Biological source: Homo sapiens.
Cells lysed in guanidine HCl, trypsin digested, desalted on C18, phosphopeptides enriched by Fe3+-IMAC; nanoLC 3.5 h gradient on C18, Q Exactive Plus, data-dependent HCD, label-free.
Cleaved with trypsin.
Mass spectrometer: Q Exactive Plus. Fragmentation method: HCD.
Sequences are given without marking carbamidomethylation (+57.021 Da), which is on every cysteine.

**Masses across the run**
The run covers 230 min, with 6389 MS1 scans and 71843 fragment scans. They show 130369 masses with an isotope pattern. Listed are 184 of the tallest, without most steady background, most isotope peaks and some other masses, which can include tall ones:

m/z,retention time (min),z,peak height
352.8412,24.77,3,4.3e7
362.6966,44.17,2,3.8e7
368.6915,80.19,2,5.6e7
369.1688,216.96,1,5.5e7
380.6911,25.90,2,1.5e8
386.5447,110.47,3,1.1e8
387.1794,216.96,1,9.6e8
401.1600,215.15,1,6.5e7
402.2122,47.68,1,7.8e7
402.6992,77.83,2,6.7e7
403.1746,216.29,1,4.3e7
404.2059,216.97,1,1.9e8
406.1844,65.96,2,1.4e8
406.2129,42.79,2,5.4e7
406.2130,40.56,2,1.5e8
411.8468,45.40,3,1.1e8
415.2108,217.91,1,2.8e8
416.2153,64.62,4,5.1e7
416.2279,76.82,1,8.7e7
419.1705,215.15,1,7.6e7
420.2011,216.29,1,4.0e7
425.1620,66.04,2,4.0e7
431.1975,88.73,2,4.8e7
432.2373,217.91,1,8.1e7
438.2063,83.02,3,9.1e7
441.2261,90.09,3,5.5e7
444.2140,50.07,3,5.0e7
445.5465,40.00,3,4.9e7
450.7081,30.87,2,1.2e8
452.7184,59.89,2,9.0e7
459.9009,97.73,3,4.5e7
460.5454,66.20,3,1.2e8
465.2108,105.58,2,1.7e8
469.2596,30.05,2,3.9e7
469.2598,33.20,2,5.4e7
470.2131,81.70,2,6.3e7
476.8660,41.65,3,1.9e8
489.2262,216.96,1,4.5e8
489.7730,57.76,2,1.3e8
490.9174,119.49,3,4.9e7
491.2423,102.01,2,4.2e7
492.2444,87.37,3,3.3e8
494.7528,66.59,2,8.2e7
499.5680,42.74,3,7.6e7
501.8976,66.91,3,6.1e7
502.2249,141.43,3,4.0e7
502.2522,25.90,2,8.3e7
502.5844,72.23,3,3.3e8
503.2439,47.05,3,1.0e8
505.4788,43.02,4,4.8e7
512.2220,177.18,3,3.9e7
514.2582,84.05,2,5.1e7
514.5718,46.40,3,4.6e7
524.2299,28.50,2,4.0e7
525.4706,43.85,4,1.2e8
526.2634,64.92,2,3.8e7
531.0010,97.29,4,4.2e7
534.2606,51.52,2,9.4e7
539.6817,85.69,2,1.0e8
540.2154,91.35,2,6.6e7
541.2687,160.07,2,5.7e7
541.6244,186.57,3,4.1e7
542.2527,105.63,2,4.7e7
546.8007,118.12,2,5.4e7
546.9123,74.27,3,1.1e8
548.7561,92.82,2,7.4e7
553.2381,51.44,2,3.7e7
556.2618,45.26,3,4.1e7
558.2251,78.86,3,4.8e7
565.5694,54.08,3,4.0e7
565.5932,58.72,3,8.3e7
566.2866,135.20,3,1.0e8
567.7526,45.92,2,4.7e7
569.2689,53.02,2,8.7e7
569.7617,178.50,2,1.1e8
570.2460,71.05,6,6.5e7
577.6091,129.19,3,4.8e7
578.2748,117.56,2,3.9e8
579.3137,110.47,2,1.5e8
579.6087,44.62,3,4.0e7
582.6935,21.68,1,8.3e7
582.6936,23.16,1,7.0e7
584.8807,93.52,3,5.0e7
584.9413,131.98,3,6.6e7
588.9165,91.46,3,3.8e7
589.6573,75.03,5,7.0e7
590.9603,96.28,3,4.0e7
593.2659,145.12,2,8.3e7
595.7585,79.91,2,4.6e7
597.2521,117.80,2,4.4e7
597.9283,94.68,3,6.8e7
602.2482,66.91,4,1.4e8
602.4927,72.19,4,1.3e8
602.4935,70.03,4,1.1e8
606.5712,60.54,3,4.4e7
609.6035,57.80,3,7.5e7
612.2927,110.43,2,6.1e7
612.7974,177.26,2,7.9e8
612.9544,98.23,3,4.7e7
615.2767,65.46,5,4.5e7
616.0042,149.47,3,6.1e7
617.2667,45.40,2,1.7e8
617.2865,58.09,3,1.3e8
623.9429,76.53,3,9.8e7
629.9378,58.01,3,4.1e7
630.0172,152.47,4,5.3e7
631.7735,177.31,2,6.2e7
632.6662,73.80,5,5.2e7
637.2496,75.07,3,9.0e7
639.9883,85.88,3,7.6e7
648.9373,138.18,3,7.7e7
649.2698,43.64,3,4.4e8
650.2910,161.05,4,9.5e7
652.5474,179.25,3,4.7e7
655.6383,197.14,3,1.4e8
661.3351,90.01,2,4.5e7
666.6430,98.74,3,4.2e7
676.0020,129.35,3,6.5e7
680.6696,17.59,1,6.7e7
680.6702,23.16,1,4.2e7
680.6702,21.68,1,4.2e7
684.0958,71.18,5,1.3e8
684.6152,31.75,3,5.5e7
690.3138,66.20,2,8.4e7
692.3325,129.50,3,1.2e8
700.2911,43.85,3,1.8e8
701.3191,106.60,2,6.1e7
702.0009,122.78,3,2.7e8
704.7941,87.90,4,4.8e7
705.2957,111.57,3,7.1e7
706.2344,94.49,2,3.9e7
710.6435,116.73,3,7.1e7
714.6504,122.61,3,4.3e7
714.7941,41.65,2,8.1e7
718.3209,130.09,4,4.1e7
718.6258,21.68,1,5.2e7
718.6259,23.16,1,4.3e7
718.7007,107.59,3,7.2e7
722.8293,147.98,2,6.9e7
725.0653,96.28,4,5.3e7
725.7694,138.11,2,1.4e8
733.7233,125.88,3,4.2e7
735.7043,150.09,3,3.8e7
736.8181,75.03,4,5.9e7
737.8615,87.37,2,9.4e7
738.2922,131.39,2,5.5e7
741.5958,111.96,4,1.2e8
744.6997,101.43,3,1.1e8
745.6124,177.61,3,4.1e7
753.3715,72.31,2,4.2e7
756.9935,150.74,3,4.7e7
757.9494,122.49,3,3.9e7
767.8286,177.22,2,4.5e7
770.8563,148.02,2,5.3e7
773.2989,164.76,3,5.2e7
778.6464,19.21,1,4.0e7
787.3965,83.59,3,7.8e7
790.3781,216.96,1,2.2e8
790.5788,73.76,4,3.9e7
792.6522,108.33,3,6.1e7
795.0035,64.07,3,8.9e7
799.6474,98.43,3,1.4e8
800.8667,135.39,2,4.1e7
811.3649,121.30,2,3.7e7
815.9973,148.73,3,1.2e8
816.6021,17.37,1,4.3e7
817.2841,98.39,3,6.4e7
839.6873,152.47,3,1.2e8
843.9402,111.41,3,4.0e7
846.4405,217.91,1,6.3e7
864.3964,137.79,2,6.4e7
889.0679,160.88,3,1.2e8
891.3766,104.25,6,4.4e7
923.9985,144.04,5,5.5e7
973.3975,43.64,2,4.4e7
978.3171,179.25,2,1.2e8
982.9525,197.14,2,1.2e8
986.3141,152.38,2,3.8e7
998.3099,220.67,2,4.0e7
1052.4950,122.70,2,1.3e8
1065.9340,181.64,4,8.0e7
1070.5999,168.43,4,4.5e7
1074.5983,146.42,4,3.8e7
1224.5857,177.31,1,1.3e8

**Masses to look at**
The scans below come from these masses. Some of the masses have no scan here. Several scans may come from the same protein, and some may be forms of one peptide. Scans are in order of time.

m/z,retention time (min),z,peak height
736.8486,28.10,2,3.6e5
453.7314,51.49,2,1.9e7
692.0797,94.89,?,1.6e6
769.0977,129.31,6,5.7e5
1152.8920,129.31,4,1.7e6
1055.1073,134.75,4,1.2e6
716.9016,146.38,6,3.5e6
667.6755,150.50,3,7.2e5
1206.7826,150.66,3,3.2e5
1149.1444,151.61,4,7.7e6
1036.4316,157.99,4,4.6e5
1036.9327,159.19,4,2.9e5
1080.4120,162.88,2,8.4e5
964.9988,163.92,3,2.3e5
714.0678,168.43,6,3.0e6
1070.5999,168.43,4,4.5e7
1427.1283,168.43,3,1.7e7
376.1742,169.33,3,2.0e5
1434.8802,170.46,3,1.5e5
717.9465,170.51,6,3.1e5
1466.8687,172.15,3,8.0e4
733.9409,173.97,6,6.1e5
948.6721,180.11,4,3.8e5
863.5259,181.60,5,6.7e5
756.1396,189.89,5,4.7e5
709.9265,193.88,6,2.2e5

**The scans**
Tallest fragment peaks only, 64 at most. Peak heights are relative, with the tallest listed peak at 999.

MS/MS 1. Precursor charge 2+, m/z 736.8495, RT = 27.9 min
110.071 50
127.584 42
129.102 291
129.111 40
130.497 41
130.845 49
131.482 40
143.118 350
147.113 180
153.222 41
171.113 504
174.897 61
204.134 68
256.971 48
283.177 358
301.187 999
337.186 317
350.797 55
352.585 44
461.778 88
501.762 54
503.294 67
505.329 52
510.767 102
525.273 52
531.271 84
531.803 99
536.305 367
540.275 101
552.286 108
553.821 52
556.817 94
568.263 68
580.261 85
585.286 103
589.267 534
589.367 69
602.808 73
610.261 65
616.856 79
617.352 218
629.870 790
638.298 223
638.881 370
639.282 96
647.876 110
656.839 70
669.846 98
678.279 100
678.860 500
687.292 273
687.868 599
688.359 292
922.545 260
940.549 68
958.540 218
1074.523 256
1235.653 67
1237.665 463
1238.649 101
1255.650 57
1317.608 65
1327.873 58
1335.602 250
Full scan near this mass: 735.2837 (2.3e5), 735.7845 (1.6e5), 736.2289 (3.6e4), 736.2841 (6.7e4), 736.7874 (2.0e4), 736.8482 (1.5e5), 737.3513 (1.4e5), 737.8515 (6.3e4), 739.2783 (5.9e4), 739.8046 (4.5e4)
Ions assigned: y_1 +K 147.113, y_2 +G 204.134, y_3 +P 301.187, y_6 +GAT(+79.97) 610.261, y_10²⁺ 510.767, b_2 +AV 171.113, y_1-H2O 129.102, y_3-H2O 283.177, y_10-H3PO4 922.545, y_10-H3PO4²⁺ 461.778, y_10-H2O²⁺ 501.762, y_11-H3PO4²⁺ 552.286, y_12-H3PO4²⁺ 602.808, a_2 143.118, prec-H3PO4²⁺ 687.868
Possible identities:
#1 AVTT(+79.97)PGKKGAT(+79.97)PGK 0.80
#2 AVT(+79.97)TPGKKGAT(+79.97)PGK 0.20
From: Nucleolin (NCL, P19338)

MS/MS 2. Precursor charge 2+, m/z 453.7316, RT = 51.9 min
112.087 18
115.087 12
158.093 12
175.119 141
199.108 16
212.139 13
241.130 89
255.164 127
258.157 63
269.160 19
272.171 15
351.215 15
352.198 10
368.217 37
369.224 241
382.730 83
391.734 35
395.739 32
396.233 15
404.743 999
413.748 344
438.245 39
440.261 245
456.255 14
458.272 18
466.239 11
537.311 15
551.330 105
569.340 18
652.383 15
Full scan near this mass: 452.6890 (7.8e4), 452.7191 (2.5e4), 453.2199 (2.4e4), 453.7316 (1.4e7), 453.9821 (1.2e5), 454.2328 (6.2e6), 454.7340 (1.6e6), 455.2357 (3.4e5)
Ions assigned: y_1 +R 175.119, y_2 +P 272.171, y_3 +P 369.224, b_2 +TR 258.157, y_1-NH3 158.093, y_3-H2O 351.215, y_3-NH3 352.198, y_4-H3PO4 438.245, y_5-H3PO4 551.330, b_2-NH3 241.130, b_4-H3PO4 440.261, b_5-H3PO4 537.311, b_5-H3PO4²⁺ 269.160, prec-H3PO4²⁺ 404.743, R-NH3 immonium 112.087
Possible identities:
#1 TRLS(+79.97)PPR 0.98
From: RNA-binding protein 14 (RBM14, Q96PK6)

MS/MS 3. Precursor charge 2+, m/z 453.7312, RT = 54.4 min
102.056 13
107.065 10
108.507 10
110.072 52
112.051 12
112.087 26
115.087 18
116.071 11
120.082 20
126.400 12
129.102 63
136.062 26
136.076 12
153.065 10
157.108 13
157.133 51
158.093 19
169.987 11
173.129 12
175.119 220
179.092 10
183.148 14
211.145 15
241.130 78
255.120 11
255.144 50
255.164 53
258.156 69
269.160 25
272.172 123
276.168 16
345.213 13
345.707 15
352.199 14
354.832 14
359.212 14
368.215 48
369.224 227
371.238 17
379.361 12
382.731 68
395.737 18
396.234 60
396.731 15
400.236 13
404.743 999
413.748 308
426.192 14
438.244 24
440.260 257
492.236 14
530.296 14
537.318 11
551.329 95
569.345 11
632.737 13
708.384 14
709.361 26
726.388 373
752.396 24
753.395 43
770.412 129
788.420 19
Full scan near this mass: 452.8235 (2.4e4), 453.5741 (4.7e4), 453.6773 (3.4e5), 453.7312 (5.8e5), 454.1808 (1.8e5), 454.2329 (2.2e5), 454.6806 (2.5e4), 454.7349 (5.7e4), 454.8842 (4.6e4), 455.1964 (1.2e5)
Same precursor as scan 2, but 3 min later. Shared peaks include scan 2's b_2, y_1, y_2 and y_3.
Ions assigned: y_1 +R 175.119, y_2 +P 272.172, y_3 +P 369.224, b_2 +TR 258.156, b_3 +L 371.238, y_1-H2O 157.108, y_1-NH3 158.093, y_2-NH3 255.144, y_3-NH3 352.199, y_4-H3PO4 438.244, y_5-H3PO4 551.329, y_5-H3PO4²⁺ 276.168, b_2-NH3 241.130, b_4-H3PO4 440.260, b_5-H3PO4 537.318, b_5-H3PO4²⁺ 269.160, prec-H3PO4²⁺ 404.743, R-NH3 immonium 112.087
Possible identities:
#1 TRLS(+79.97)PPR 0.99
From: RNA-binding protein 14 (RBM14, Q96PK6)

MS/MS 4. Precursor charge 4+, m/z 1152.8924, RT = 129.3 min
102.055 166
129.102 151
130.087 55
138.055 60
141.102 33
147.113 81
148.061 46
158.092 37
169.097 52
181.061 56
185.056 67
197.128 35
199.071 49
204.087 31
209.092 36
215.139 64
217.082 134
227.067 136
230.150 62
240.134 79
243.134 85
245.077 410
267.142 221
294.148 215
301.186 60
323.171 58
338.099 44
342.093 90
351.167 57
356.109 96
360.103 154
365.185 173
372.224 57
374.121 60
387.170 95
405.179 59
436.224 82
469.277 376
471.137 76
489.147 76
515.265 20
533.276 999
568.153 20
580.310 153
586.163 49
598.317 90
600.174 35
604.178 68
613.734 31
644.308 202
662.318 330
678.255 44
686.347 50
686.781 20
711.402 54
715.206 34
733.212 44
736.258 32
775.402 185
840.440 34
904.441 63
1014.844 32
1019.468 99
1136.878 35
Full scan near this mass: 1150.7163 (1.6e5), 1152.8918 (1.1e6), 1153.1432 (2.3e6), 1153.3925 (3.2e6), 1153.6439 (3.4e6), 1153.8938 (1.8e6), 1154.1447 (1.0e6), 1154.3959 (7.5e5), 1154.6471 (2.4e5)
Ions assigned: y_1 +K 147.113, y_2 +M(+15.99) 294.148, y_3 +A 365.185, y_4 +A 436.224, y_5 +P 533.276, y_5²⁺ 267.142, y_6 +E 662.318, y_7 +I 775.402, y_8 +E 904.441, y_9 +D 1019.468, b_6 686.347, b_10²⁺ 613.734, b_11²⁺ +E 678.255, y_1-H2O 129.102, y_1-NH3 130.087, y_2-CH4SO 230.150, y_3-CH4SO 301.186, y_4-CH4SO 372.224, y_5-CH4SO 469.277, y_6-CH4SO 598.317, y_6-H2O 644.308, y_7-CH4SO 711.402, b_12-H3PO4²⁺ 686.781, a_2 158.092, PA-CO internal 141.102, PA internal 169.097, EI-CO internal 215.139, ED-CO internal 217.082, ED-H2O internal 227.067, PAA internal 240.134, EI internal 243.134, ED internal 245.077, EDD-H2O internal 342.093, DEE-H2O internal 356.109, EDD internal 360.103, DEE internal 374.121, PAAM(+15.99) internal 387.170, EEDD internal 489.147, E immonium 102.055
Possible identities:
#1 NAKKEDS(+79.97)DEEEDDDS(+79.97)EEDEEDDEDEDEDEDEIEPAAM(+15.99)K 0.90
From: Nucleolin (NCL, P19338)

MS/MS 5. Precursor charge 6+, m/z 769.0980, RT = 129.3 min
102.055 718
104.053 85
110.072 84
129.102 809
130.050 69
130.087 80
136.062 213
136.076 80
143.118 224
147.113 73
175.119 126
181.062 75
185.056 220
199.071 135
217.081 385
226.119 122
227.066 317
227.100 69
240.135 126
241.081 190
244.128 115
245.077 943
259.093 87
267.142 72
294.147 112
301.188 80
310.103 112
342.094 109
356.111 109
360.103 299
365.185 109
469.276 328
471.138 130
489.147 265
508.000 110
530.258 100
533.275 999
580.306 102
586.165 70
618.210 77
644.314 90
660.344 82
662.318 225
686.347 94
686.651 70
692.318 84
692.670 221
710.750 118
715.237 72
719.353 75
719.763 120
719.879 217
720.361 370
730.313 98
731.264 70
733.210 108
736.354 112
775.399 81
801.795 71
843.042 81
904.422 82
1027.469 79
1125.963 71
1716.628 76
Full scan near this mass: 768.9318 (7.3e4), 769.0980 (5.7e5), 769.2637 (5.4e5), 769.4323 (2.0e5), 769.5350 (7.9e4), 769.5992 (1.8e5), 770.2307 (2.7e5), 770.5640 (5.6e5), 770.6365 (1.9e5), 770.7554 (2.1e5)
Ions assigned: y_1 +K 147.113, y_2 +M(+15.99) 294.147, y_3 +A 365.185, y_5 +PA 533.275, y_5²⁺ 267.142, y_6 +E 662.318, y_7 +I 775.399, b_6 686.347, y_1-H2O 129.102, y_1-NH3 130.087, y_3-CH4SO 301.188, y_5-CH4SO 469.276, y_6-H2O 644.314, E immonium 102.055, M immonium 104.053
Possible identities:
#1 NAKKEDS(+79.97)DEEEDDDS(+79.97)EEDEEDDEDEDEDEDEIEPAAM(+15.99)K at M+1 0.60
From: Nucleolin (NCL, P19338), if the peptide is right

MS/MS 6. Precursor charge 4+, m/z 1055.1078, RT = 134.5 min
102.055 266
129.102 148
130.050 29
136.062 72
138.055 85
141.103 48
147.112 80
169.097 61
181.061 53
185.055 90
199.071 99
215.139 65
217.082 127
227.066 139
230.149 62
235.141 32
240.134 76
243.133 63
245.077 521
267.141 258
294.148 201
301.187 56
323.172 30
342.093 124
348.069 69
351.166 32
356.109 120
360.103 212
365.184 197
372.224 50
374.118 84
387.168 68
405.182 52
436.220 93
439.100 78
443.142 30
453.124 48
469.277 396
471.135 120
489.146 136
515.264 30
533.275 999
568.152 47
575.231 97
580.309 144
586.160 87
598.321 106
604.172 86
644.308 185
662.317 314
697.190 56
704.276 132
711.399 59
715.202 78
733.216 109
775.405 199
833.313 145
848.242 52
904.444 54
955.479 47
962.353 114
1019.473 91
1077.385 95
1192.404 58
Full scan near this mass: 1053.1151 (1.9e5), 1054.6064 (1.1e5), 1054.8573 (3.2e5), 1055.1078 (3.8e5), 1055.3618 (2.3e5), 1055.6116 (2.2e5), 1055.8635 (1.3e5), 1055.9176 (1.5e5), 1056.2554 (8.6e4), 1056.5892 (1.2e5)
Ions assigned: y_1 +K 147.112, y_2 +M(+15.99) 294.148, y_3 +A 365.184, y_4 +A 436.220, y_5 +P 533.275, y_5²⁺ 267.141, y_6 +E 662.317, y_7 +I 775.405, y_8 +E 904.444, y_9 +D 1019.473, b_5 575.231, b_6 +E 704.276, b_7 +E 833.313, b_8 +E 962.353, b_9 +D 1077.385, b_10 +D 1192.404, y_1-H2O 129.102, y_3-CH4SO 301.187, y_4-CH4SO 372.224, y_5-CH4SO 469.277, y_5-CH4SO²⁺ 235.141, y_6-CH4SO 598.321, y_6-H2O 644.308, y_7-CH4SO 711.399, y_9-CH4SO 955.479, b_2-H2O 240.134, a_2 230.149, PA-CO internal 141.103, PA internal 169.097, EI-CO internal 215.139, ED-CO internal 217.082, ED-H2O internal 227.066, EI internal 243.133, ED internal 245.077, EDD-H2O internal 342.093, DEE-H2O internal 356.109, EDD internal 360.103, DEE internal 374.118, PAAM(+15.99) internal 387.168, EEDD internal 489.146, E immonium 102.055
Possible identities:
#1 KEDSDEEEDDDS(+79.97)EEDEEDDEDEDEDEDEIEPAAM(+15.99)K at M+2 0.90
From: Nucleolin (NCL, P19338)

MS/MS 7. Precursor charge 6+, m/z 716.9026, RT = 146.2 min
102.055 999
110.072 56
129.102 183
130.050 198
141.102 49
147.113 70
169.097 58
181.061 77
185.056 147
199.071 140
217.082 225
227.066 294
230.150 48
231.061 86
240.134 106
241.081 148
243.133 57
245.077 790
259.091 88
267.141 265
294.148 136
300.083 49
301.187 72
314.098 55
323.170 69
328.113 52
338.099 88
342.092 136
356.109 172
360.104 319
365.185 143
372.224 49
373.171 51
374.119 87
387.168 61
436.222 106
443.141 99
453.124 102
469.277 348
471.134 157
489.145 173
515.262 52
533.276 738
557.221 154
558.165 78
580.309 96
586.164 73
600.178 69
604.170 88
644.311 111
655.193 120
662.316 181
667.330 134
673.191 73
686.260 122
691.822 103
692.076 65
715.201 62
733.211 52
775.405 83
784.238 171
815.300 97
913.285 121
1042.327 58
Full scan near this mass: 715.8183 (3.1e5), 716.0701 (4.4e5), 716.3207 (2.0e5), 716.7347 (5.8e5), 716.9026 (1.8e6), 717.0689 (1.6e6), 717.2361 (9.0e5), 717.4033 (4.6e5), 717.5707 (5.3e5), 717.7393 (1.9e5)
Ions assigned: y_1 +K 147.113, y_2 +M(+15.99) 294.148, y_3 +A 365.185, y_4 +A 436.222, y_5 +P 533.276, y_5²⁺ 267.141, y_6 +E 662.316, y_7 +I 775.405, b_3 +KED 373.171, b_5 +S(+79.97)D 655.193, b_6 +E 784.238, b_7 +E 913.285, b_8 +E 1042.327, y_1-H2O 129.102, y_3-CH4SO 301.187, y_4-CH4SO 372.224, y_5-CH4SO 469.277, y_6-H2O 644.311, b_2-H2O 240.134, b_5-H3PO4 557.221, b_6-H3PO4 686.260, b_7-H3PO4 815.300, a_2 230.150, EDD-H2O internal 342.092, DEE-H2O internal 356.109, EDD internal 360.104, DEE internal 374.119, PAAM(+15.99) internal 387.168, EEDD internal 489.145, E immonium 102.055
Possible identities:
#1 KEDS(+79.97)DEEEDDDS(+79.97)EEDEEDDEDEDEDEDEIEPAAM(+15.99)K at M+1 0.90
From: Nucleolin (NCL, P19338)

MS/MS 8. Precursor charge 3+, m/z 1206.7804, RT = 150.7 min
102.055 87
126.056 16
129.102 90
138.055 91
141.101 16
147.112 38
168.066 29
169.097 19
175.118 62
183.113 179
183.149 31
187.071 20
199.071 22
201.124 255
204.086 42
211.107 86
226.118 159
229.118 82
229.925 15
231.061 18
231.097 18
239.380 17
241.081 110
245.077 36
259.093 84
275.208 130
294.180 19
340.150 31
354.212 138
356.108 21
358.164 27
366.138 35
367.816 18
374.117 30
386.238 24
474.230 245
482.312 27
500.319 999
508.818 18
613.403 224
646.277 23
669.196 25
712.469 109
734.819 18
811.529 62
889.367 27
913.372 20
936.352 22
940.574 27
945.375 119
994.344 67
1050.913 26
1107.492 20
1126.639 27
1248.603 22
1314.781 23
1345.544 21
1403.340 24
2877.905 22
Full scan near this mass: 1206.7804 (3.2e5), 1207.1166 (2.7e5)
Ions assigned: y_1 +K 147.112, y_2 +K 275.208, y_4 +PQ 500.319, y_5 +I 613.403, y_6 +V 712.469, y_7 +V 811.529, y_8 +E 940.574, y_10 +GE 1126.639, b_2 +EV 229.118, b_3 +E 358.164, y_1-H2O 129.102, y_3-NH3 386.238, b_2-H2O 211.107, b_3-H2O 340.150, a_1 102.055, a_2 201.124, GE internal 187.071, PQ internal 226.118, DD internal 231.061, EE-CO internal 231.097, EE-H2O internal 241.081, ED internal 245.077, EE internal 259.093, PQK internal 354.212, EED-H2O internal 356.108, EED internal 374.117
Possible identities:
#1 EVEEDS(+79.97)EDEEM(+15.99)SEDEEDDS(+79.97)SGEEVVIPQKK at M+1 0.20
#2 EVEEDS(+79.97)EDEEM(+15.99)SEDEEDDSS(+79.97)GEEVVIPQKK at M+1 0.20
#3 EVEEDS(+79.97)EDEEM(+15.99)S(+79.97)EDEEDDSSGEEVVIPQKK at M+1 0.15
#4 EVEEDSEDEEM(+15.99)S(+79.97)EDEEDDS(+79.97)SGEEVVIPQKK at M+1 0.10
From: Nucleolin (NCL, P19338), if the peptide is right

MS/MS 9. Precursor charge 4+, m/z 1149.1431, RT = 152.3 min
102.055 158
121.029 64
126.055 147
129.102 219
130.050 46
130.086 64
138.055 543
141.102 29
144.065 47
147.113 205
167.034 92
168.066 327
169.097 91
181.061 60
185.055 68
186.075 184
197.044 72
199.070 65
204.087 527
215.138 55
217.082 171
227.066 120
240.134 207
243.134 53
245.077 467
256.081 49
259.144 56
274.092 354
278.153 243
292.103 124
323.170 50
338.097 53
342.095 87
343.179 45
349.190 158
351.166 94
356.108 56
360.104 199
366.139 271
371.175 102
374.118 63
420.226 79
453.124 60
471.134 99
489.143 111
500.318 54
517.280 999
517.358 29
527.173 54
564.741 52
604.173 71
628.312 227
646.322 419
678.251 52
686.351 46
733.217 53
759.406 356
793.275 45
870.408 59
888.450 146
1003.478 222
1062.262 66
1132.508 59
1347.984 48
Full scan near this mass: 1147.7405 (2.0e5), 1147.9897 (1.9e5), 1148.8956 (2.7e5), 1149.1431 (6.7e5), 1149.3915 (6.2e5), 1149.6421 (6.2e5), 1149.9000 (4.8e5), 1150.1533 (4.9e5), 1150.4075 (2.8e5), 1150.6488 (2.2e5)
Ions assigned: y_1 +K 147.113, y_2 +M 278.153, y_3 +A 349.190, y_4 +A 420.226, y_5 +P 517.280, y_5²⁺ 259.144, y_6 +E 646.322, y_7 +I 759.406, y_8 +E 888.450, y_9 +D 1003.478, y_10 +E 1132.508, b_6 686.351, b_11²⁺ 678.251, b_13²⁺ +DD 793.275, y_1-H2O 129.102, y_1-NH3 130.086, y_6-H2O 628.312, b_10-H3PO4²⁺ 564.741, PAA internal 240.134, EDD-H2O internal 342.095, DEE-H2O internal 356.108, EDD internal 360.104, PAAM internal 371.175, DEE internal 374.118, EEDD internal 489.143, E immonium 102.055
Possible identities:
#1 NAKKEDS(+79.97)DEEEDDDS(+79.97)EEDEEDDEDEDEDEDEIEPAAMK at M+1 0.90
From: Nucleolin (NCL, P19338)

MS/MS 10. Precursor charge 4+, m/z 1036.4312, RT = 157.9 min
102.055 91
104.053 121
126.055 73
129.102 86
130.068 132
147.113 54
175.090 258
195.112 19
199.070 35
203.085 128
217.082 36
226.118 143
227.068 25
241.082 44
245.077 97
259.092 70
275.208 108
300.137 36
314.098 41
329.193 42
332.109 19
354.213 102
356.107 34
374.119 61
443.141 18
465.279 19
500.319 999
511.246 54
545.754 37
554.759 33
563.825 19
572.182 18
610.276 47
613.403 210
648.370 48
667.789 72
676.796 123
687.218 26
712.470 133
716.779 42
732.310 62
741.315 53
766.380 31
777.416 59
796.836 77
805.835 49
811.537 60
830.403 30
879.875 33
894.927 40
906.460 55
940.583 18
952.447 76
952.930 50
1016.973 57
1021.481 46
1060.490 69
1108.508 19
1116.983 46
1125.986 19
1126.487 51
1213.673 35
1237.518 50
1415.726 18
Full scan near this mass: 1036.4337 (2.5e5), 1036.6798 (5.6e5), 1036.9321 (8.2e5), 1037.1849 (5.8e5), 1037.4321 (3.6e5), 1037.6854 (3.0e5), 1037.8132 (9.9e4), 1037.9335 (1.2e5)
Ions assigned: y_1 +K 147.113, y_2 +K 275.208, y_4 +PQ 500.319, y_5 +I 613.403, y_6 +V 712.470, y_7 +V 811.537, y_8 +E 940.583, y_10²⁺ +GE 563.825, y_11 +S 1213.673, y_13 +DS 1415.726, y_15²⁺ +ED 830.403, y_16²⁺ +E 894.927, y_17²⁺ +D 952.447, y_18²⁺ +E 1016.973, y_19²⁺ +S 1060.490, y_20²⁺ +M 1125.986, b_2 +MA 203.085, b_3 +P 300.137, y_1-H2O 129.102, y_20-H2O²⁺ 1116.983, a_2 175.090, PP internal 195.112, SE-H2O internal 199.070, SE internal 217.082, PQ internal 226.118, ED-H2O internal 227.068, EE-H2O internal 241.082, ED internal 245.077, EE internal 259.092, SED-H2O internal 314.098, SED internal 332.109, PQK internal 354.213, EED-H2O internal 356.107, EED internal 374.119, PPPKEV internal 648.370, E immonium 102.055, M immonium 104.053
Possible identities:
#1 MAPPPKEVEEDS(+79.97)EDEEMSEDEEDDSSGEEVVIPQKK 0.70
#2 MAPPPKEVEEDSEDEEMS(+79.97)EDEEDDSSGEEVVIPQKK 0.25
From: Nucleolin (NCL, P19338)

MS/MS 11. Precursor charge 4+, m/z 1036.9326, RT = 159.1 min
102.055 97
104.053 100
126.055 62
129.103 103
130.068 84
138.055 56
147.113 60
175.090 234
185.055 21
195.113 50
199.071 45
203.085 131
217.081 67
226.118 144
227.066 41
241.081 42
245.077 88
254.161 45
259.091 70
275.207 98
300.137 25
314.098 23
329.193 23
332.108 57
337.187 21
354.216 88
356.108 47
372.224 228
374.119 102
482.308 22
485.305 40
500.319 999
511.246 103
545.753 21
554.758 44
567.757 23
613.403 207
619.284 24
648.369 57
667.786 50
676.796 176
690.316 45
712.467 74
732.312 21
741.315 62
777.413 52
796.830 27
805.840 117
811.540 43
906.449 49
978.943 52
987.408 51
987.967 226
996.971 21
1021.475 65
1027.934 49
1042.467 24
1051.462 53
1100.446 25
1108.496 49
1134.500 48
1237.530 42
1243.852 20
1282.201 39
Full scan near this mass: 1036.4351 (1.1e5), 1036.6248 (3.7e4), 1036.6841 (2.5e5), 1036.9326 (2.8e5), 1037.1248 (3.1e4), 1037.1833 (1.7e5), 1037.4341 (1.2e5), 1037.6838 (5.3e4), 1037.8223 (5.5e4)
Ions assigned: y_1 +K 147.113, y_2 +K 275.207, y_4 +PQ 500.319, y_5 +I 613.403, y_6 +V 712.467, y_7 +V 811.540, b_2 +MA 203.085, b_3 +P 300.137, y_1-H2O 129.103, y_4-H2O 482.308, y_19-H3PO4²⁺ 1051.462, a_2 175.090, EDS-H2O internal 314.098, EDS internal 332.108, PQK internal 354.216, EED-H2O internal 356.108, EED internal 374.119, PPPKEV internal 648.369, E immonium 102.055, M immonium 104.053
Possible identities:
#1 MAPPPKEVEEDSEDEEMS(+79.97)EDEEDDSSGEEVVIPQKK at M+2 0.30
#2 MAPPPKEVEEDSEDEEMSEDEEDDSS(+79.97)GEEVVIPQKK at M+2 0.25
#3 MAPPPKEVEEDSEDEEMSEDEEDDS(+79.97)SGEEVVIPQKK at M+2 0.25
#4 MAPPPKEVEEDS(+79.97)EDEEMSEDEEDDSSGEEVVIPQKK at M+2 0.05
From: Nucleolin (NCL, P19338)

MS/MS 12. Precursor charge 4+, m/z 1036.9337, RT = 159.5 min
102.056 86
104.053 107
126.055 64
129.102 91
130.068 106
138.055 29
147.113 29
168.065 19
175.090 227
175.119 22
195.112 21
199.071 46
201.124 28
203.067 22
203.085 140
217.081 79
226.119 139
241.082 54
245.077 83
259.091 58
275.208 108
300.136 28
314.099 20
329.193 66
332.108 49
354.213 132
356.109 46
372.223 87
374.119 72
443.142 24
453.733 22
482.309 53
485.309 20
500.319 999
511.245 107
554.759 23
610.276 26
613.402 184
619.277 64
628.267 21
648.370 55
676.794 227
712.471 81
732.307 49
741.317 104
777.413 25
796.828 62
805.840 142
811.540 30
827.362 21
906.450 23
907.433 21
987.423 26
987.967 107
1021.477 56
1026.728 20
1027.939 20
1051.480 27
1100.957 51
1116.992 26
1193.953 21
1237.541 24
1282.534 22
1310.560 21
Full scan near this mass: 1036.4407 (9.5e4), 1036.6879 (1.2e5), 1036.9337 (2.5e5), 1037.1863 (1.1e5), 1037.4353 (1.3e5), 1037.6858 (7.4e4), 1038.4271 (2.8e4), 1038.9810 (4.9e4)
Ions assigned: y_1 +K 147.113, y_2 +K 275.208, y_4 +PQ 500.319, y_5 +I 613.402, y_6 +V 712.471, y_7 +V 811.540, b_2 +MA 203.085, b_3 +P 300.136, y_1-H2O 129.102, y_4-H2O 482.309, y_19-H3PO4²⁺ 1051.480, y_20-H3PO4²⁺ 1116.992, a_2 175.090, PP internal 195.112, SE-H2O internal 199.071, DS internal 203.067, SE internal 217.081, PQ internal 226.119, EE-H2O internal 241.082, ED internal 245.077, EE internal 259.091, EDS-H2O internal 314.099, EDS internal 332.108, PQK internal 354.213, EED-H2O internal 356.109, EED internal 374.119, PPPKEV internal 648.370, E immonium 102.056, M immonium 104.053
Possible identities:
#1 MAPPPKEVEEDSEDEEMS(+79.97)EDEEDDSSGEEVVIPQKK at M+2 0.30
#2 MAPPPKEVEEDSEDEEMSEDEEDDSS(+79.97)GEEVVIPQKK at M+2 0.30
#3 MAPPPKEVEEDSEDEEMSEDEEDDS(+79.97)SGEEVVIPQKK at M+2 0.25
From: Nucleolin (NCL, P19338)

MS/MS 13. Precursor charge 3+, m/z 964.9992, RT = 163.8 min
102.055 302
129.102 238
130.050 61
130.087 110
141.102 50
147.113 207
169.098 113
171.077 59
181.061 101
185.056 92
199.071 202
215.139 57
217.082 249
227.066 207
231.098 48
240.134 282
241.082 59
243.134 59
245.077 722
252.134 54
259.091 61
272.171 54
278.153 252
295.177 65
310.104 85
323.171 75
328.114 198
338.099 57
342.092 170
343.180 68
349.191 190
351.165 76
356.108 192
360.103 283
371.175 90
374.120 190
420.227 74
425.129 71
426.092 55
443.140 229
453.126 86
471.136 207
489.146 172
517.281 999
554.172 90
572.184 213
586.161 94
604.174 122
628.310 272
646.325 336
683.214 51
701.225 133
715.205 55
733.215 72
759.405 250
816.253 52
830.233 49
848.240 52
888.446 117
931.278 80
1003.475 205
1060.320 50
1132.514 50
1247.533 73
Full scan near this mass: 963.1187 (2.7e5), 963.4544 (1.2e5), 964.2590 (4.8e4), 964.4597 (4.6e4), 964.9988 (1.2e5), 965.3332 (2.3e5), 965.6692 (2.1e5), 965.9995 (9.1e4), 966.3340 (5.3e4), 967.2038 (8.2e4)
Ions assigned: y_1 +K 147.113, y_2 +M 278.153, y_3 +A 349.191, y_4 +A 420.227, y_5 +P 517.281, y_6 +E 646.325, y_7 +I 759.405, y_8 +E 888.446, y_9 +D 1003.475, y_10 +E 1132.514, y_11 +D 1247.533, b_3 +S(+79.97)EE 426.092, y_1-H2O 129.102, y_1-NH3 130.087, y_6-H2O 628.310, b_2-H3PO4 199.071, b_3-H3PO4 328.114, b_4-H3PO4 443.140, b_5-H3PO4 572.184, b_6-H3PO4 701.225, b_7-H3PO4 816.253, b_8-H3PO4 931.278, b_9-H3PO4 1060.320, PA-CO internal 141.102, PA internal 169.098, EI-CO internal 215.139, ED-CO internal 217.082, ED-H2O internal 227.066, EE-CO internal 231.098, PAA internal 240.134, EE-H2O internal 241.082, EI internal 243.134, ED internal 245.077, EE internal 259.091, EDD-H2O internal 342.092, EED-H2O internal 356.108, EDD internal 360.103, PAAM internal 371.175, EED internal 374.120, DEED internal 489.146, E immonium 102.055
Possible identities:
#1 S(+79.97)EEDEEDDEDEDEDEDEIEPAAMK 0.99
From: Nucleolin (NCL, P19338)

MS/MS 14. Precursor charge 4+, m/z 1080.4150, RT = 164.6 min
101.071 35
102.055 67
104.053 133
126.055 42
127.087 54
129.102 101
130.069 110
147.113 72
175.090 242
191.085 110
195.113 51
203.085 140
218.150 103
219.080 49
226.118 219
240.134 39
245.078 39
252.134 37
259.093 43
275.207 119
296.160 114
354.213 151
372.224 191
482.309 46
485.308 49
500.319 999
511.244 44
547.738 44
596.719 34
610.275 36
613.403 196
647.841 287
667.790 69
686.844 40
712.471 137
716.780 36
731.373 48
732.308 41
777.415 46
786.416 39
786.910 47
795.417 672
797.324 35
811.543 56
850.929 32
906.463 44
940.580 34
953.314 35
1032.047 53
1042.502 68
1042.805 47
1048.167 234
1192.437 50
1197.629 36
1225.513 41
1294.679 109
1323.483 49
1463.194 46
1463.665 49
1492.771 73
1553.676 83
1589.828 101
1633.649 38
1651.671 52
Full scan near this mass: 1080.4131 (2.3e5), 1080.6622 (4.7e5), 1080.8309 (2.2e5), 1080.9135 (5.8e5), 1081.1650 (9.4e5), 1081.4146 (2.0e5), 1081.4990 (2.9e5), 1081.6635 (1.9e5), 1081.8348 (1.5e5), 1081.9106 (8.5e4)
Ions assigned: y_1 +K 147.113, y_2 +K 275.207, y_4 +PQ 500.319, y_5 +I 613.403, y_6 +V 712.471, y_7 +V 811.543, y_8 +E 940.580, b_2 +MA 203.085, y_1-H2O 129.102, y_4-H2O 482.309, a_2 175.090, PQK internal 354.213, Q immonium 101.071, E immonium 102.055, M immonium 104.053
Possible identities:
#1 MAPPPKEVEEDS(+79.97)EDEEM(+15.99)SEDEEDDS(+79.97)S(+79.97)GEEVVIPQKK 0.20
#2 MAPPPKEVEEDS(+79.97)EDEEM(+15.99)S(+79.97)EDEEDDSS(+79.97)GEEVVIPQKK 0.20
#3 MAPPPKEVEEDSEDEEM(+15.99)S(+79.97)EDEEDDS(+79.97)S(+79.97)GEEVVIPQKK 0.20
#4 MAPPPKEVEEDS(+79.97)EDEEM(+15.99)S(+79.97)EDEEDDS(+79.97)SGEEVVIPQKK 0.20
From: Nucleolin (NCL, P19338), if the peptide is right

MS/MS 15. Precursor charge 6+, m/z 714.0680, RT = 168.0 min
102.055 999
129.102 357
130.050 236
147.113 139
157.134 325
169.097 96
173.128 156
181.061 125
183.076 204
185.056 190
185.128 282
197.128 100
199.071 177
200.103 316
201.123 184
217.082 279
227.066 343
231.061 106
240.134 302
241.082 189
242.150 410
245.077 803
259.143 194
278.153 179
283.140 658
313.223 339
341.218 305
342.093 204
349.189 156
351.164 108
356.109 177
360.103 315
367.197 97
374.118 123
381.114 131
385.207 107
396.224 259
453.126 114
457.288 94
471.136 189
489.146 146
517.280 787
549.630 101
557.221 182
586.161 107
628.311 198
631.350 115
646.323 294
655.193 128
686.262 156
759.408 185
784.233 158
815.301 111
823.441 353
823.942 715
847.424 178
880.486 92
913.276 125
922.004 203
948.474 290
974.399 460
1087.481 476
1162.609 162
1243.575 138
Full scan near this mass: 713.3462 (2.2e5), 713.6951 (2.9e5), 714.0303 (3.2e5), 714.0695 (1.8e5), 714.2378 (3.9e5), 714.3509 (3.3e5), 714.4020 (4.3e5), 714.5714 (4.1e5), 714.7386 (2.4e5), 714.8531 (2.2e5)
Compared with scan 13, the neutral mass is about 1386.39 Da heavier. Recurring here: scan 13's y_1, y_2, y_3, y_5, y_6 and y_7.
Ions assigned: y_1 +K 147.113, y_2 +M 278.153, y_3 +A 349.189, y_5 +PA 517.280, y_5²⁺ 259.143, y_6 +E 646.323, y_7 +I 759.408, b_5 655.193, b_6 +E 784.233, b_7 +E 913.276, y_1-H2O 129.102, y_6-H2O 628.311, b_2-H2O 240.134, b_5-H3PO4 557.221, b_6-H3PO4 686.262, b_7-H3PO4 815.301, EDD-H2O internal 342.093, DEE-H2O internal 356.109, EDD internal 360.103, DEE internal 374.118, EEDD internal 489.146, E immonium 102.055
Possible identities:
#1 KEDS(+79.97)DEEEDDDS(+79.97)EEDEEDDEDEDEDEDEIEPAAMK 0.90
From: Nucleolin (NCL, P19338)

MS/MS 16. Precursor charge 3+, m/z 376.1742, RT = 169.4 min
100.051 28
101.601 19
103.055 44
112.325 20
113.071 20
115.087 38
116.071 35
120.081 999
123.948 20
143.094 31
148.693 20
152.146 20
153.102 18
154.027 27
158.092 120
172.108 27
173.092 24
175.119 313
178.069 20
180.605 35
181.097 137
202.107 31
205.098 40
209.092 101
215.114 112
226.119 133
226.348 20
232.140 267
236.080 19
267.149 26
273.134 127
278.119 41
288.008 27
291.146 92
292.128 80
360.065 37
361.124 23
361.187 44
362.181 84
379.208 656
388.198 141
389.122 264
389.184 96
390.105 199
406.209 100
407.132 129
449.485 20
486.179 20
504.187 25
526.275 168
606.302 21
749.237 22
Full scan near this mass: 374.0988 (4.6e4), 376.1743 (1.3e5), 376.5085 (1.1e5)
Ions assigned: y_1 +R 175.119, y_2 +G 232.140, y_3 +F 379.208, y_4 +F 526.275, b_2 +QP 226.119, b_3 +T(+79.97) 407.132, b_4 +P 504.187, y_1-NH3 158.092, y_2-NH3 215.114, y_3-NH3 362.181, y_5-NH3 606.302, b_2-NH3 209.092, b_3-H2O 389.122, b_3-NH3 390.105, b_4-H3PO4 406.209, b_4-H2O 486.179, FG internal 205.098, F immonium 120.081
Possible identities:
#1 QPT(+79.97)PPFFGR 0.99
From: RNA-binding protein 14 (RBM14, Q96PK6)

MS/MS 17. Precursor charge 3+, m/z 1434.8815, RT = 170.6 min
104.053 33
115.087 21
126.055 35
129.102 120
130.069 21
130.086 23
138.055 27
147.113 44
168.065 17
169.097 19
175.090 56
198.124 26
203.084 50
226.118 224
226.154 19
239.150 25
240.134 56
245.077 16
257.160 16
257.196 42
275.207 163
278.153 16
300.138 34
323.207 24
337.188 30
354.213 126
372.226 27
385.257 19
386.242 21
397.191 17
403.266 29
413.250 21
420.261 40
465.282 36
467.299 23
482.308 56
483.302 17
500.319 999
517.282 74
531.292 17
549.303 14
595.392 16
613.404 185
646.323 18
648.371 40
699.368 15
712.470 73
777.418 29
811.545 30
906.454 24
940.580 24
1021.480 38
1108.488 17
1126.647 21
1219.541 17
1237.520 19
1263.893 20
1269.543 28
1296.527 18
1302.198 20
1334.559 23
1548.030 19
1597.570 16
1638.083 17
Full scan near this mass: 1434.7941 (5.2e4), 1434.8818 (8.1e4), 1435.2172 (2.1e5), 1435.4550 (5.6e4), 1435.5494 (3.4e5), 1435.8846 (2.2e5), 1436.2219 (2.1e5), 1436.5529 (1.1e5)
Ions assigned: y_1 +K 147.113, y_2 +K 275.207, y_3 +Q 403.266, y_4 +P 500.319, y_5 +I 613.404, y_6 +V 712.470, y_7 +V 811.545, y_8 +E 940.580, y_10 +GE 1126.647, b_2 +MA 203.084, b_3 +P 300.138, b_4 +P 397.191, y_1-H2O 129.102, y_1-NH3 130.086, y_2-H2O 257.196, y_3-H2O 385.257, y_3-NH3 386.242, y_4-H2O 482.308, y_13-H3PO4²⁺ 699.368, a_2 175.090, AP internal 169.097, PQ-CO internal 198.124, PQ internal 226.118, PK internal 226.154, ED internal 245.077, QK internal 257.160, PPK internal 323.207, PQK internal 354.213, PPPK internal 420.261, IPQK internal 467.299, PPPKE internal 549.303, PPPKEV internal 648.371, M immonium 104.053
Possible identities:
#1 MAPPPKEVEEDS(+79.97)EDEEMS(+79.97)EDEEDDS(+79.97)SGEEVVIPQKK 0.35
#2 MAPPPKEVEEDS(+79.97)EDEEMS(+79.97)EDEEDDSS(+79.97)GEEVVIPQKK 0.25
#3 MAPPPKEVEEDS(+79.97)EDEEMSEDEEDDS(+79.97)S(+79.97)GEEVVIPQKK 0.05
From: Nucleolin (NCL, P19338), if the peptide is right

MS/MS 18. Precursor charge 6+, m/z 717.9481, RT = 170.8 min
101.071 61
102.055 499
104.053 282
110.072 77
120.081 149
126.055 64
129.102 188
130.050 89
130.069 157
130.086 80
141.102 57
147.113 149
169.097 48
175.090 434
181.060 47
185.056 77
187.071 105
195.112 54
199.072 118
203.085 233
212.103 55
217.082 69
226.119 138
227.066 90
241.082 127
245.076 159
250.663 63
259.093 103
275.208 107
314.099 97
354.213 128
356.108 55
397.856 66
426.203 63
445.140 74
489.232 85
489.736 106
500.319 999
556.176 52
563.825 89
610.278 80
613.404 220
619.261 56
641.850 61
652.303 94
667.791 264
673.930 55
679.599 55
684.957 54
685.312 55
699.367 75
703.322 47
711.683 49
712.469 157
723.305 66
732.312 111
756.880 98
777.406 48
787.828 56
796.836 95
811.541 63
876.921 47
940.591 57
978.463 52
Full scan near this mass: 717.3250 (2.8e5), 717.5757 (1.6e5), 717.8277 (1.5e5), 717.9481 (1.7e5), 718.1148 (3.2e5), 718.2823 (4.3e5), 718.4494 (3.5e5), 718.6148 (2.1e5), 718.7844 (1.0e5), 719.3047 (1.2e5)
Ions assigned: y_1 +K 147.113, y_2 +K 275.208, y_4 +PQ 500.319, y_4²⁺ 250.663, y_5 +I 613.404, y_6 +V 712.469, y_7 +V 811.541, y_8 +E 940.591, y_10²⁺ +GE 563.825, b_2 +MA 203.085, y_1-H2O 129.102, y_1-NH3 130.086, y_12-H3PO4²⁺ 641.850, y_13-H3PO4²⁺ 699.367, y_14-H3PO4²⁺ 756.880, a_2 175.090, AP-CO internal 141.102, AP internal 169.097, GE internal 187.071, PP internal 195.112, ED-CO internal 217.082, PQ internal 226.119, ED-H2O internal 227.066, EE-H2O internal 241.082, ED internal 245.076, EE internal 259.093, PQK internal 354.213, Q immonium 101.071, E immonium 102.055, M immonium 104.053
Possible identities:
#1 MAPPPKEVEEDS(+79.97)EDEEMS(+79.97)EDEEDDS(+79.97)SGEEVVIPQKK 0.40
#2 MAPPPKEVEEDS(+79.97)EDEEMS(+79.97)EDEEDDSS(+79.97)GEEVVIPQKK 0.30
From: Nucleolin (NCL, P19338), if the peptide is right

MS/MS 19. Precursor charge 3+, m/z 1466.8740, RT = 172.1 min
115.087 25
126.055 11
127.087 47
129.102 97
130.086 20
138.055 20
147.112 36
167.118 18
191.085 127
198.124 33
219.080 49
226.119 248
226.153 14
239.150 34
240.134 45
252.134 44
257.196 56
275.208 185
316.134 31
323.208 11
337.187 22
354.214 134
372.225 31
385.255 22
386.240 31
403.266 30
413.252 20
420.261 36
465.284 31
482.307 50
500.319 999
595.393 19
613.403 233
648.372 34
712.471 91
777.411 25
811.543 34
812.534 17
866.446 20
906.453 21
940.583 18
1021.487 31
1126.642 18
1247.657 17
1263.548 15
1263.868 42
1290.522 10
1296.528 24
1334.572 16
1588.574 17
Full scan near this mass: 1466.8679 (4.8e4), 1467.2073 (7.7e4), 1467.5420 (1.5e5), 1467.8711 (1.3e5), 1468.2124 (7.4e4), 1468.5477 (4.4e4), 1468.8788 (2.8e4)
Ions assigned: y_1 +K 147.112, y_2 +K 275.208, y_3 +Q 403.266, y_4 +P 500.319, y_5 +I 613.403, y_6 +V 712.471, y_7 +V 811.543, y_8 +E 940.583, y_10 +GE 1126.642, b_2 +M(+15.99)A 219.080, b_3 +P 316.134, b_8 866.446, y_1-H2O 129.102, y_1-NH3 130.086, y_2-H2O 257.196, y_3-H2O 385.255, y_3-NH3 386.240, y_4-H2O 482.307, b_3-CH4SO 252.134, a_2 191.085, PQ-CO internal 198.124, PQ internal 226.119, PK internal 226.153, PPK internal 323.208, PQK internal 354.214, PPPK internal 420.261, PPPKEV internal 648.372
Possible identities:
#1 M(+15.99)APPPKEVEEDS(+79.97)EDEEMS(+79.97)EDEEDDS(+79.97)S(+79.97)GEEVVIPQKK 0.70
From: Nucleolin (NCL, P19338), if the peptide is right

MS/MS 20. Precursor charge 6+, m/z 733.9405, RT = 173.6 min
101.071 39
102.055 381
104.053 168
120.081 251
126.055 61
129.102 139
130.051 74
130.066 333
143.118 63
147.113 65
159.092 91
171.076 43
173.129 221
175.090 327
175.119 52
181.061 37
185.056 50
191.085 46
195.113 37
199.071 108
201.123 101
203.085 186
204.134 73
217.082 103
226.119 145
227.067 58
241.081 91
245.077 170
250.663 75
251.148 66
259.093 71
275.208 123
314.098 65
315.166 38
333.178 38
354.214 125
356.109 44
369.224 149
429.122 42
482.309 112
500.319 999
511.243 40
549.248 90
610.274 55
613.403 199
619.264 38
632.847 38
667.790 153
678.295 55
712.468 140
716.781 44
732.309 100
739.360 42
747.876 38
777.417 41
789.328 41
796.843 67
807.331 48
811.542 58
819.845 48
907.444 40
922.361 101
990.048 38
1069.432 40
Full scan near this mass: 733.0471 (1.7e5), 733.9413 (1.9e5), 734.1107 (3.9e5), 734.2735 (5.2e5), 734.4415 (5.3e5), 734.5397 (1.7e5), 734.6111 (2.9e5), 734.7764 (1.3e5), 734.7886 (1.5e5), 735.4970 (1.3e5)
Ions assigned: y_1 +K 147.113, y_2 +K 275.208, y_4 +PQ 500.319, y_4²⁺ 250.663, y_5 +I 613.403, y_6 +V 712.468, y_7 +V 811.542, b_2 +MA 203.085, y_1-H2O 129.102, y_4-H2O 482.309, a_2 175.090, PQK internal 354.214, Q immonium 101.071, E immonium 102.055, M immonium 104.053
Possible identities:
#1 MAPPPKEVEEDS(+79.97)EDEEM(+15.99)S(+79.97)EDEEDDS(+79.97)S(+79.97)GEEVVIPQKK 0.40
From: Nucleolin (NCL, P19338), if the peptide is right

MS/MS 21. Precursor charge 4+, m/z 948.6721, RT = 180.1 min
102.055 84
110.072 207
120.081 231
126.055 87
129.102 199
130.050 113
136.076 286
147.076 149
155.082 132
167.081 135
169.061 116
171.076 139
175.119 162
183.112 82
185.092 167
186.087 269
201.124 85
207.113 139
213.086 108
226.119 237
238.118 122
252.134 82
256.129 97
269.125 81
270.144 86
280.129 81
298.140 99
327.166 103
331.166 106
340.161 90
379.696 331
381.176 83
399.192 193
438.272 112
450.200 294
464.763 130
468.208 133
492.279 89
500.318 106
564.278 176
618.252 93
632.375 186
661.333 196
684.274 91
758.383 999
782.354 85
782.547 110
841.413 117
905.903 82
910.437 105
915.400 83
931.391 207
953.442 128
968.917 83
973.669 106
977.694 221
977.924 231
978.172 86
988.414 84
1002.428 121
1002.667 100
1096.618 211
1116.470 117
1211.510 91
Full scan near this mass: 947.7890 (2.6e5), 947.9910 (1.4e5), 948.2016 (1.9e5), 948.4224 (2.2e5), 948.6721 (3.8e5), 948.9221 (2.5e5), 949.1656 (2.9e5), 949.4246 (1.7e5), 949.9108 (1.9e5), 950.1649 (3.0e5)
Ions assigned: y_1 +R 175.119, y_4 +PYE 564.278, y_5 +P 661.333, y_5²⁺ 331.166, y_6 +P 758.383, y_6²⁺ 379.696, y_10 1211.510, b_2 +GQ 186.087, b_4 +PG 340.161, b_10 931.391, b_11 +G 988.414, b_12 +Q 1116.470, y_3-NH3 450.200, y_7-H3PO4 841.413, b_2-NH3 169.061, PSA-H2O internal 238.118, PSA internal 256.129, PGN internal 269.125, PSAA internal 327.166, PGNAYD internal 618.252, E immonium 102.055, Y immonium 136.076
Possible identities:
#1 GQPGNAYDGAGQPSAAYLSM(+15.99)SQGAVANANST(+79.97)PPPYER at M+1 0.65
#2 GQPGNAYDGAGQPSAAYLSM(+15.99)SQGAVANANS(+79.97)TPPPYER at M+1 0.10
#3 GQPGNAYDGAGQPS(+79.97)AAYLSM(+15.99)SQGAVANANSTPPPYER at M+1 0.05
From: RNA-binding protein 14 (RBM14, Q96PK6), if the peptide is right

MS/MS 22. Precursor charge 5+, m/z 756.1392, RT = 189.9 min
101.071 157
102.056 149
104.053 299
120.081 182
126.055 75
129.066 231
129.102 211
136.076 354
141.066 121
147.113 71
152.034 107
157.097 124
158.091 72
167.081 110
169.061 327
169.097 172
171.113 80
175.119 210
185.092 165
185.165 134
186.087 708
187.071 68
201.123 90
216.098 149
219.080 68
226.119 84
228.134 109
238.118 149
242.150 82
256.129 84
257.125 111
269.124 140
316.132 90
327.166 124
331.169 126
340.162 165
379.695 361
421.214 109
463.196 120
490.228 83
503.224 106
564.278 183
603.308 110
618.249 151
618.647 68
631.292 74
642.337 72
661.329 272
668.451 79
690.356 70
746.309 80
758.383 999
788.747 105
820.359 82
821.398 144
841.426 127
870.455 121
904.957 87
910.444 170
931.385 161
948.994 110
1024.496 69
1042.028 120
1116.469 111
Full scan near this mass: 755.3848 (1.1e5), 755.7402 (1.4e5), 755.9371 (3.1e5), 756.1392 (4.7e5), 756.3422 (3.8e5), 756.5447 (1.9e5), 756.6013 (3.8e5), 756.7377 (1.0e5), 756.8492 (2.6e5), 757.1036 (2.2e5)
Ions assigned: y_1 +R 175.119, y_4 +PYE 564.278, y_5 +P 661.329, y_5²⁺ 331.169, y_6 +P 758.383, y_6²⁺ 379.695, b_2 +GQ 186.087, b_4 +PG 340.162, b_10 931.385, b_12 +GQ 1116.469, y_7-H3PO4 841.426, y_7-H3PO4²⁺ 421.214, b_2-NH3 169.061, a_2 158.091, GA internal 129.066, PS-CO internal 157.097, PS-H2O internal 167.081, AV internal 171.113, PS internal 185.092, LS internal 201.123, SQ internal 216.098, SM internal 219.080, QP internal 226.119, GAV internal 228.134, PSA-H2O internal 238.118, AVA internal 242.150, PSA internal 256.129, AGQ internal 257.125, PGN internal 269.124, PSAA internal 327.166, PSAAY internal 490.228, PGNAY internal 503.224, PGNAYD internal 618.249, Q immonium 101.071, E immonium 102.056, M immonium 104.053, Y immonium 136.076
Possible identities:
#1 GQPGNAYDGAGQPSAAYLSMSQGAVANANST(+79.97)PPPYER at M+2 0.80
From: RNA-binding protein 14 (RBM14, Q96PK6), if the peptide is right

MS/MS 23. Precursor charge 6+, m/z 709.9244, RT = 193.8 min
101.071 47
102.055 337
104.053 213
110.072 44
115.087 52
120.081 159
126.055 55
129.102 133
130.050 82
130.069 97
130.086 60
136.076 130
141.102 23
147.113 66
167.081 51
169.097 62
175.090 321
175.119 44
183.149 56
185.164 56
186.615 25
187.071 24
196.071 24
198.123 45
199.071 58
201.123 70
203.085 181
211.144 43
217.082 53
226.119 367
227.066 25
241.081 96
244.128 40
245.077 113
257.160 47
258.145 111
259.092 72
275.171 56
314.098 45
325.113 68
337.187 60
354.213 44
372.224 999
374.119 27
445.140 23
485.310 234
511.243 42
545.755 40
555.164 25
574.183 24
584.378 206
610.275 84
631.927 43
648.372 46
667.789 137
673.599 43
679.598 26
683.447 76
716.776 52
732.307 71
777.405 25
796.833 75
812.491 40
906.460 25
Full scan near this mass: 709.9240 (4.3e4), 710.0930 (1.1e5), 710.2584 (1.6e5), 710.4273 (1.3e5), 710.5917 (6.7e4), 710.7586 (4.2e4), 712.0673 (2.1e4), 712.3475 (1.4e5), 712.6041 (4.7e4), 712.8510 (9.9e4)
Ions assigned: y_1 +K 147.113, y_2 +Q 275.171, y_3 +P 372.224, y_3²⁺ 186.615, y_4 +I 485.310, y_5 +V 584.378, y_6 +V 683.447, y_7 +E 812.491, b_2 +MA 203.085, y_1-H2O 129.102, y_1-NH3 130.086, y_2-H2O 257.160, y_2-NH3 258.145, y_3-H2O 354.213, b_10-H2O²⁺ 545.755, a_2 175.090, AP-CO internal 141.102, AP internal 169.097, IP-CO internal 183.149, GE internal 187.071, PQ-CO internal 198.123, IP internal 211.144, ED-CO internal 217.082, PQ internal 226.119, ED-H2O internal 227.066, EE-H2O internal 241.081, ED internal 245.077, EE internal 259.092, EED internal 374.119, PPPKEV internal 648.372, Q immonium 101.071, E immonium 102.055, M immonium 104.053
Possible identities:
#1 MAPPPKEVEEDS(+79.97)EDEEMS(+79.97)EDEEDDS(+79.97)S(+79.97)GEEVVIPQK 0.40
From: Nucleolin (NCL, P19338), if the peptide is right

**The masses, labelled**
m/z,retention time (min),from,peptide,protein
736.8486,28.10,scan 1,AVTT(+79.97)PGKKGAT(+79.97)PGK (site uncertain),NCL
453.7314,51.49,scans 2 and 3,TRLS(+79.97)PPR,RBM14
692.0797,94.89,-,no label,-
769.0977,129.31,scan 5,NAKKEDS(+79.97)DEEEDDDS(+79.97)EEDEEDDEDEDEDEDEIEPAAM(+15.99)K at M+1 (uncertain),"NCL, if the peptide is right"
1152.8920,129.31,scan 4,NAKKEDS(+79.97)DEEEDDDS(+79.97)EEDEEDDEDEDEDEDEIEPAAM(+15.99)K,NCL
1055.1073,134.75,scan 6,KEDSDEEEDDDS(+79.97)EEDEEDDEDEDEDEDEIEPAAM(+15.99)K at M+2,NCL
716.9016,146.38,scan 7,KEDS(+79.97)DEEEDDDS(+79.97)EEDEEDDEDEDEDEDEIEPAAM(+15.99)K at M+1,NCL
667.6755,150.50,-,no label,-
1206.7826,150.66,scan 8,EVEEDS(+79.97)EDEEM(+15.99)SEDEEDDS(+79.97)SGEEVVIPQKK at M+1 (only a guess),"NCL, if the peptide is right"
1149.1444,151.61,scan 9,NAKKEDS(+79.97)DEEEDDDS(+79.97)EEDEEDDEDEDEDEDEIEPAAMK at M+1,NCL
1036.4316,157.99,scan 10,MAPPPKEVEEDS(+79.97)EDEEMSEDEEDDSSGEEVVIPQKK (site uncertain),NCL
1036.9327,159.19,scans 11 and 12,MAPPPKEVEEDSEDEEMS(+79.97)EDEEDDSSGEEVVIPQKK at M+2 (site uncertain),NCL
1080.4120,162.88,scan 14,MAPPPKEVEEDS(+79.97)EDEEM(+15.99)SEDEEDDS(+79.97)S(+79.97)GEEVVIPQKK (only a guess),"NCL, if the peptide is right"
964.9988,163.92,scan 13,S(+79.97)EEDEEDDEDEDEDEDEIEPAAMK,NCL
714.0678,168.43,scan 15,KEDS(+79.97)DEEEDDDS(+79.97)EEDEEDDEDEDEDEDEIEPAAMK,NCL
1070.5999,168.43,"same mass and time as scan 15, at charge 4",KEDS(+79.97)DEEEDDDS(+79.97)EEDEEDDEDEDEDEDEIEPAAMK,NCL
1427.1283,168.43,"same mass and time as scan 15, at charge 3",KEDS(+79.97)DEEEDDDS(+79.97)EEDEEDDEDEDEDEDEIEPAAMK,NCL
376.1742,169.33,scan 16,QPT(+79.97)PPFFGR,RBM14
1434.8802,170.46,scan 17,MAPPPKEVEEDS(+79.97)EDEEMS(+79.97)EDEEDDS(+79.97)SGEEVVIPQKK (only a guess),"NCL, if the peptide is right"
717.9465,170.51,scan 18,MAPPPKEVEEDS(+79.97)EDEEMS(+79.97)EDEEDDS(+79.97)SGEEVVIPQKK (only a guess),"NCL, if the peptide is right"
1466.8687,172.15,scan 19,M(+15.99)APPPKEVEEDS(+79.97)EDEEMS(+79.97)EDEEDDS(+79.97)S(+79.97)GEEVVIPQKK (uncertain),"NCL, if the peptide is right"
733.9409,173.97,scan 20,MAPPPKEVEEDS(+79.97)EDEEM(+15.99)S(+79.97)EDEEDDS(+79.97)S(+79.97)GEEVVIPQKK (only a guess),"NCL, if the peptide is right"
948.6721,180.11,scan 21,GQPGNAYDGAGQPSAAYLSM(+15.99)SQGAVANANST(+79.97)PPPYER at M+1 (uncertain),"RBM14, if the peptide is right"
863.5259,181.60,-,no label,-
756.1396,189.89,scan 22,GQPGNAYDGAGQPSAAYLSMSQGAVANANST(+79.97)PPPYER at M+2 (uncertain),"RBM14, if the peptide is right"
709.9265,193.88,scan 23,MAPPPKEVEEDS(+79.97)EDEEMS(+79.97)EDEEDDS(+79.97)S(+79.97)GEEVVIPQK (only a guess),"NCL, if the peptide is right"

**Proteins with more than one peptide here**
- Scans 1, 4, 6, 7, 9, 10, 11, 12, 13 and 15: 5 peptides of Nucleolin (NCL, P19338). These scans cover residues 17-52, 103-116 and 139-176 of its 710 residues. Scans 5, 8, 14, 17, 18, 19, 20 and 23 may belong here too.
- Scans 2, 3 and 16: 2 peptides of RNA-binding protein 14 (RBM14, Q96PK6). These scans cover residues 204-212 and 579-585 of its 669 residues. Scans 21 and 22 may belong here too.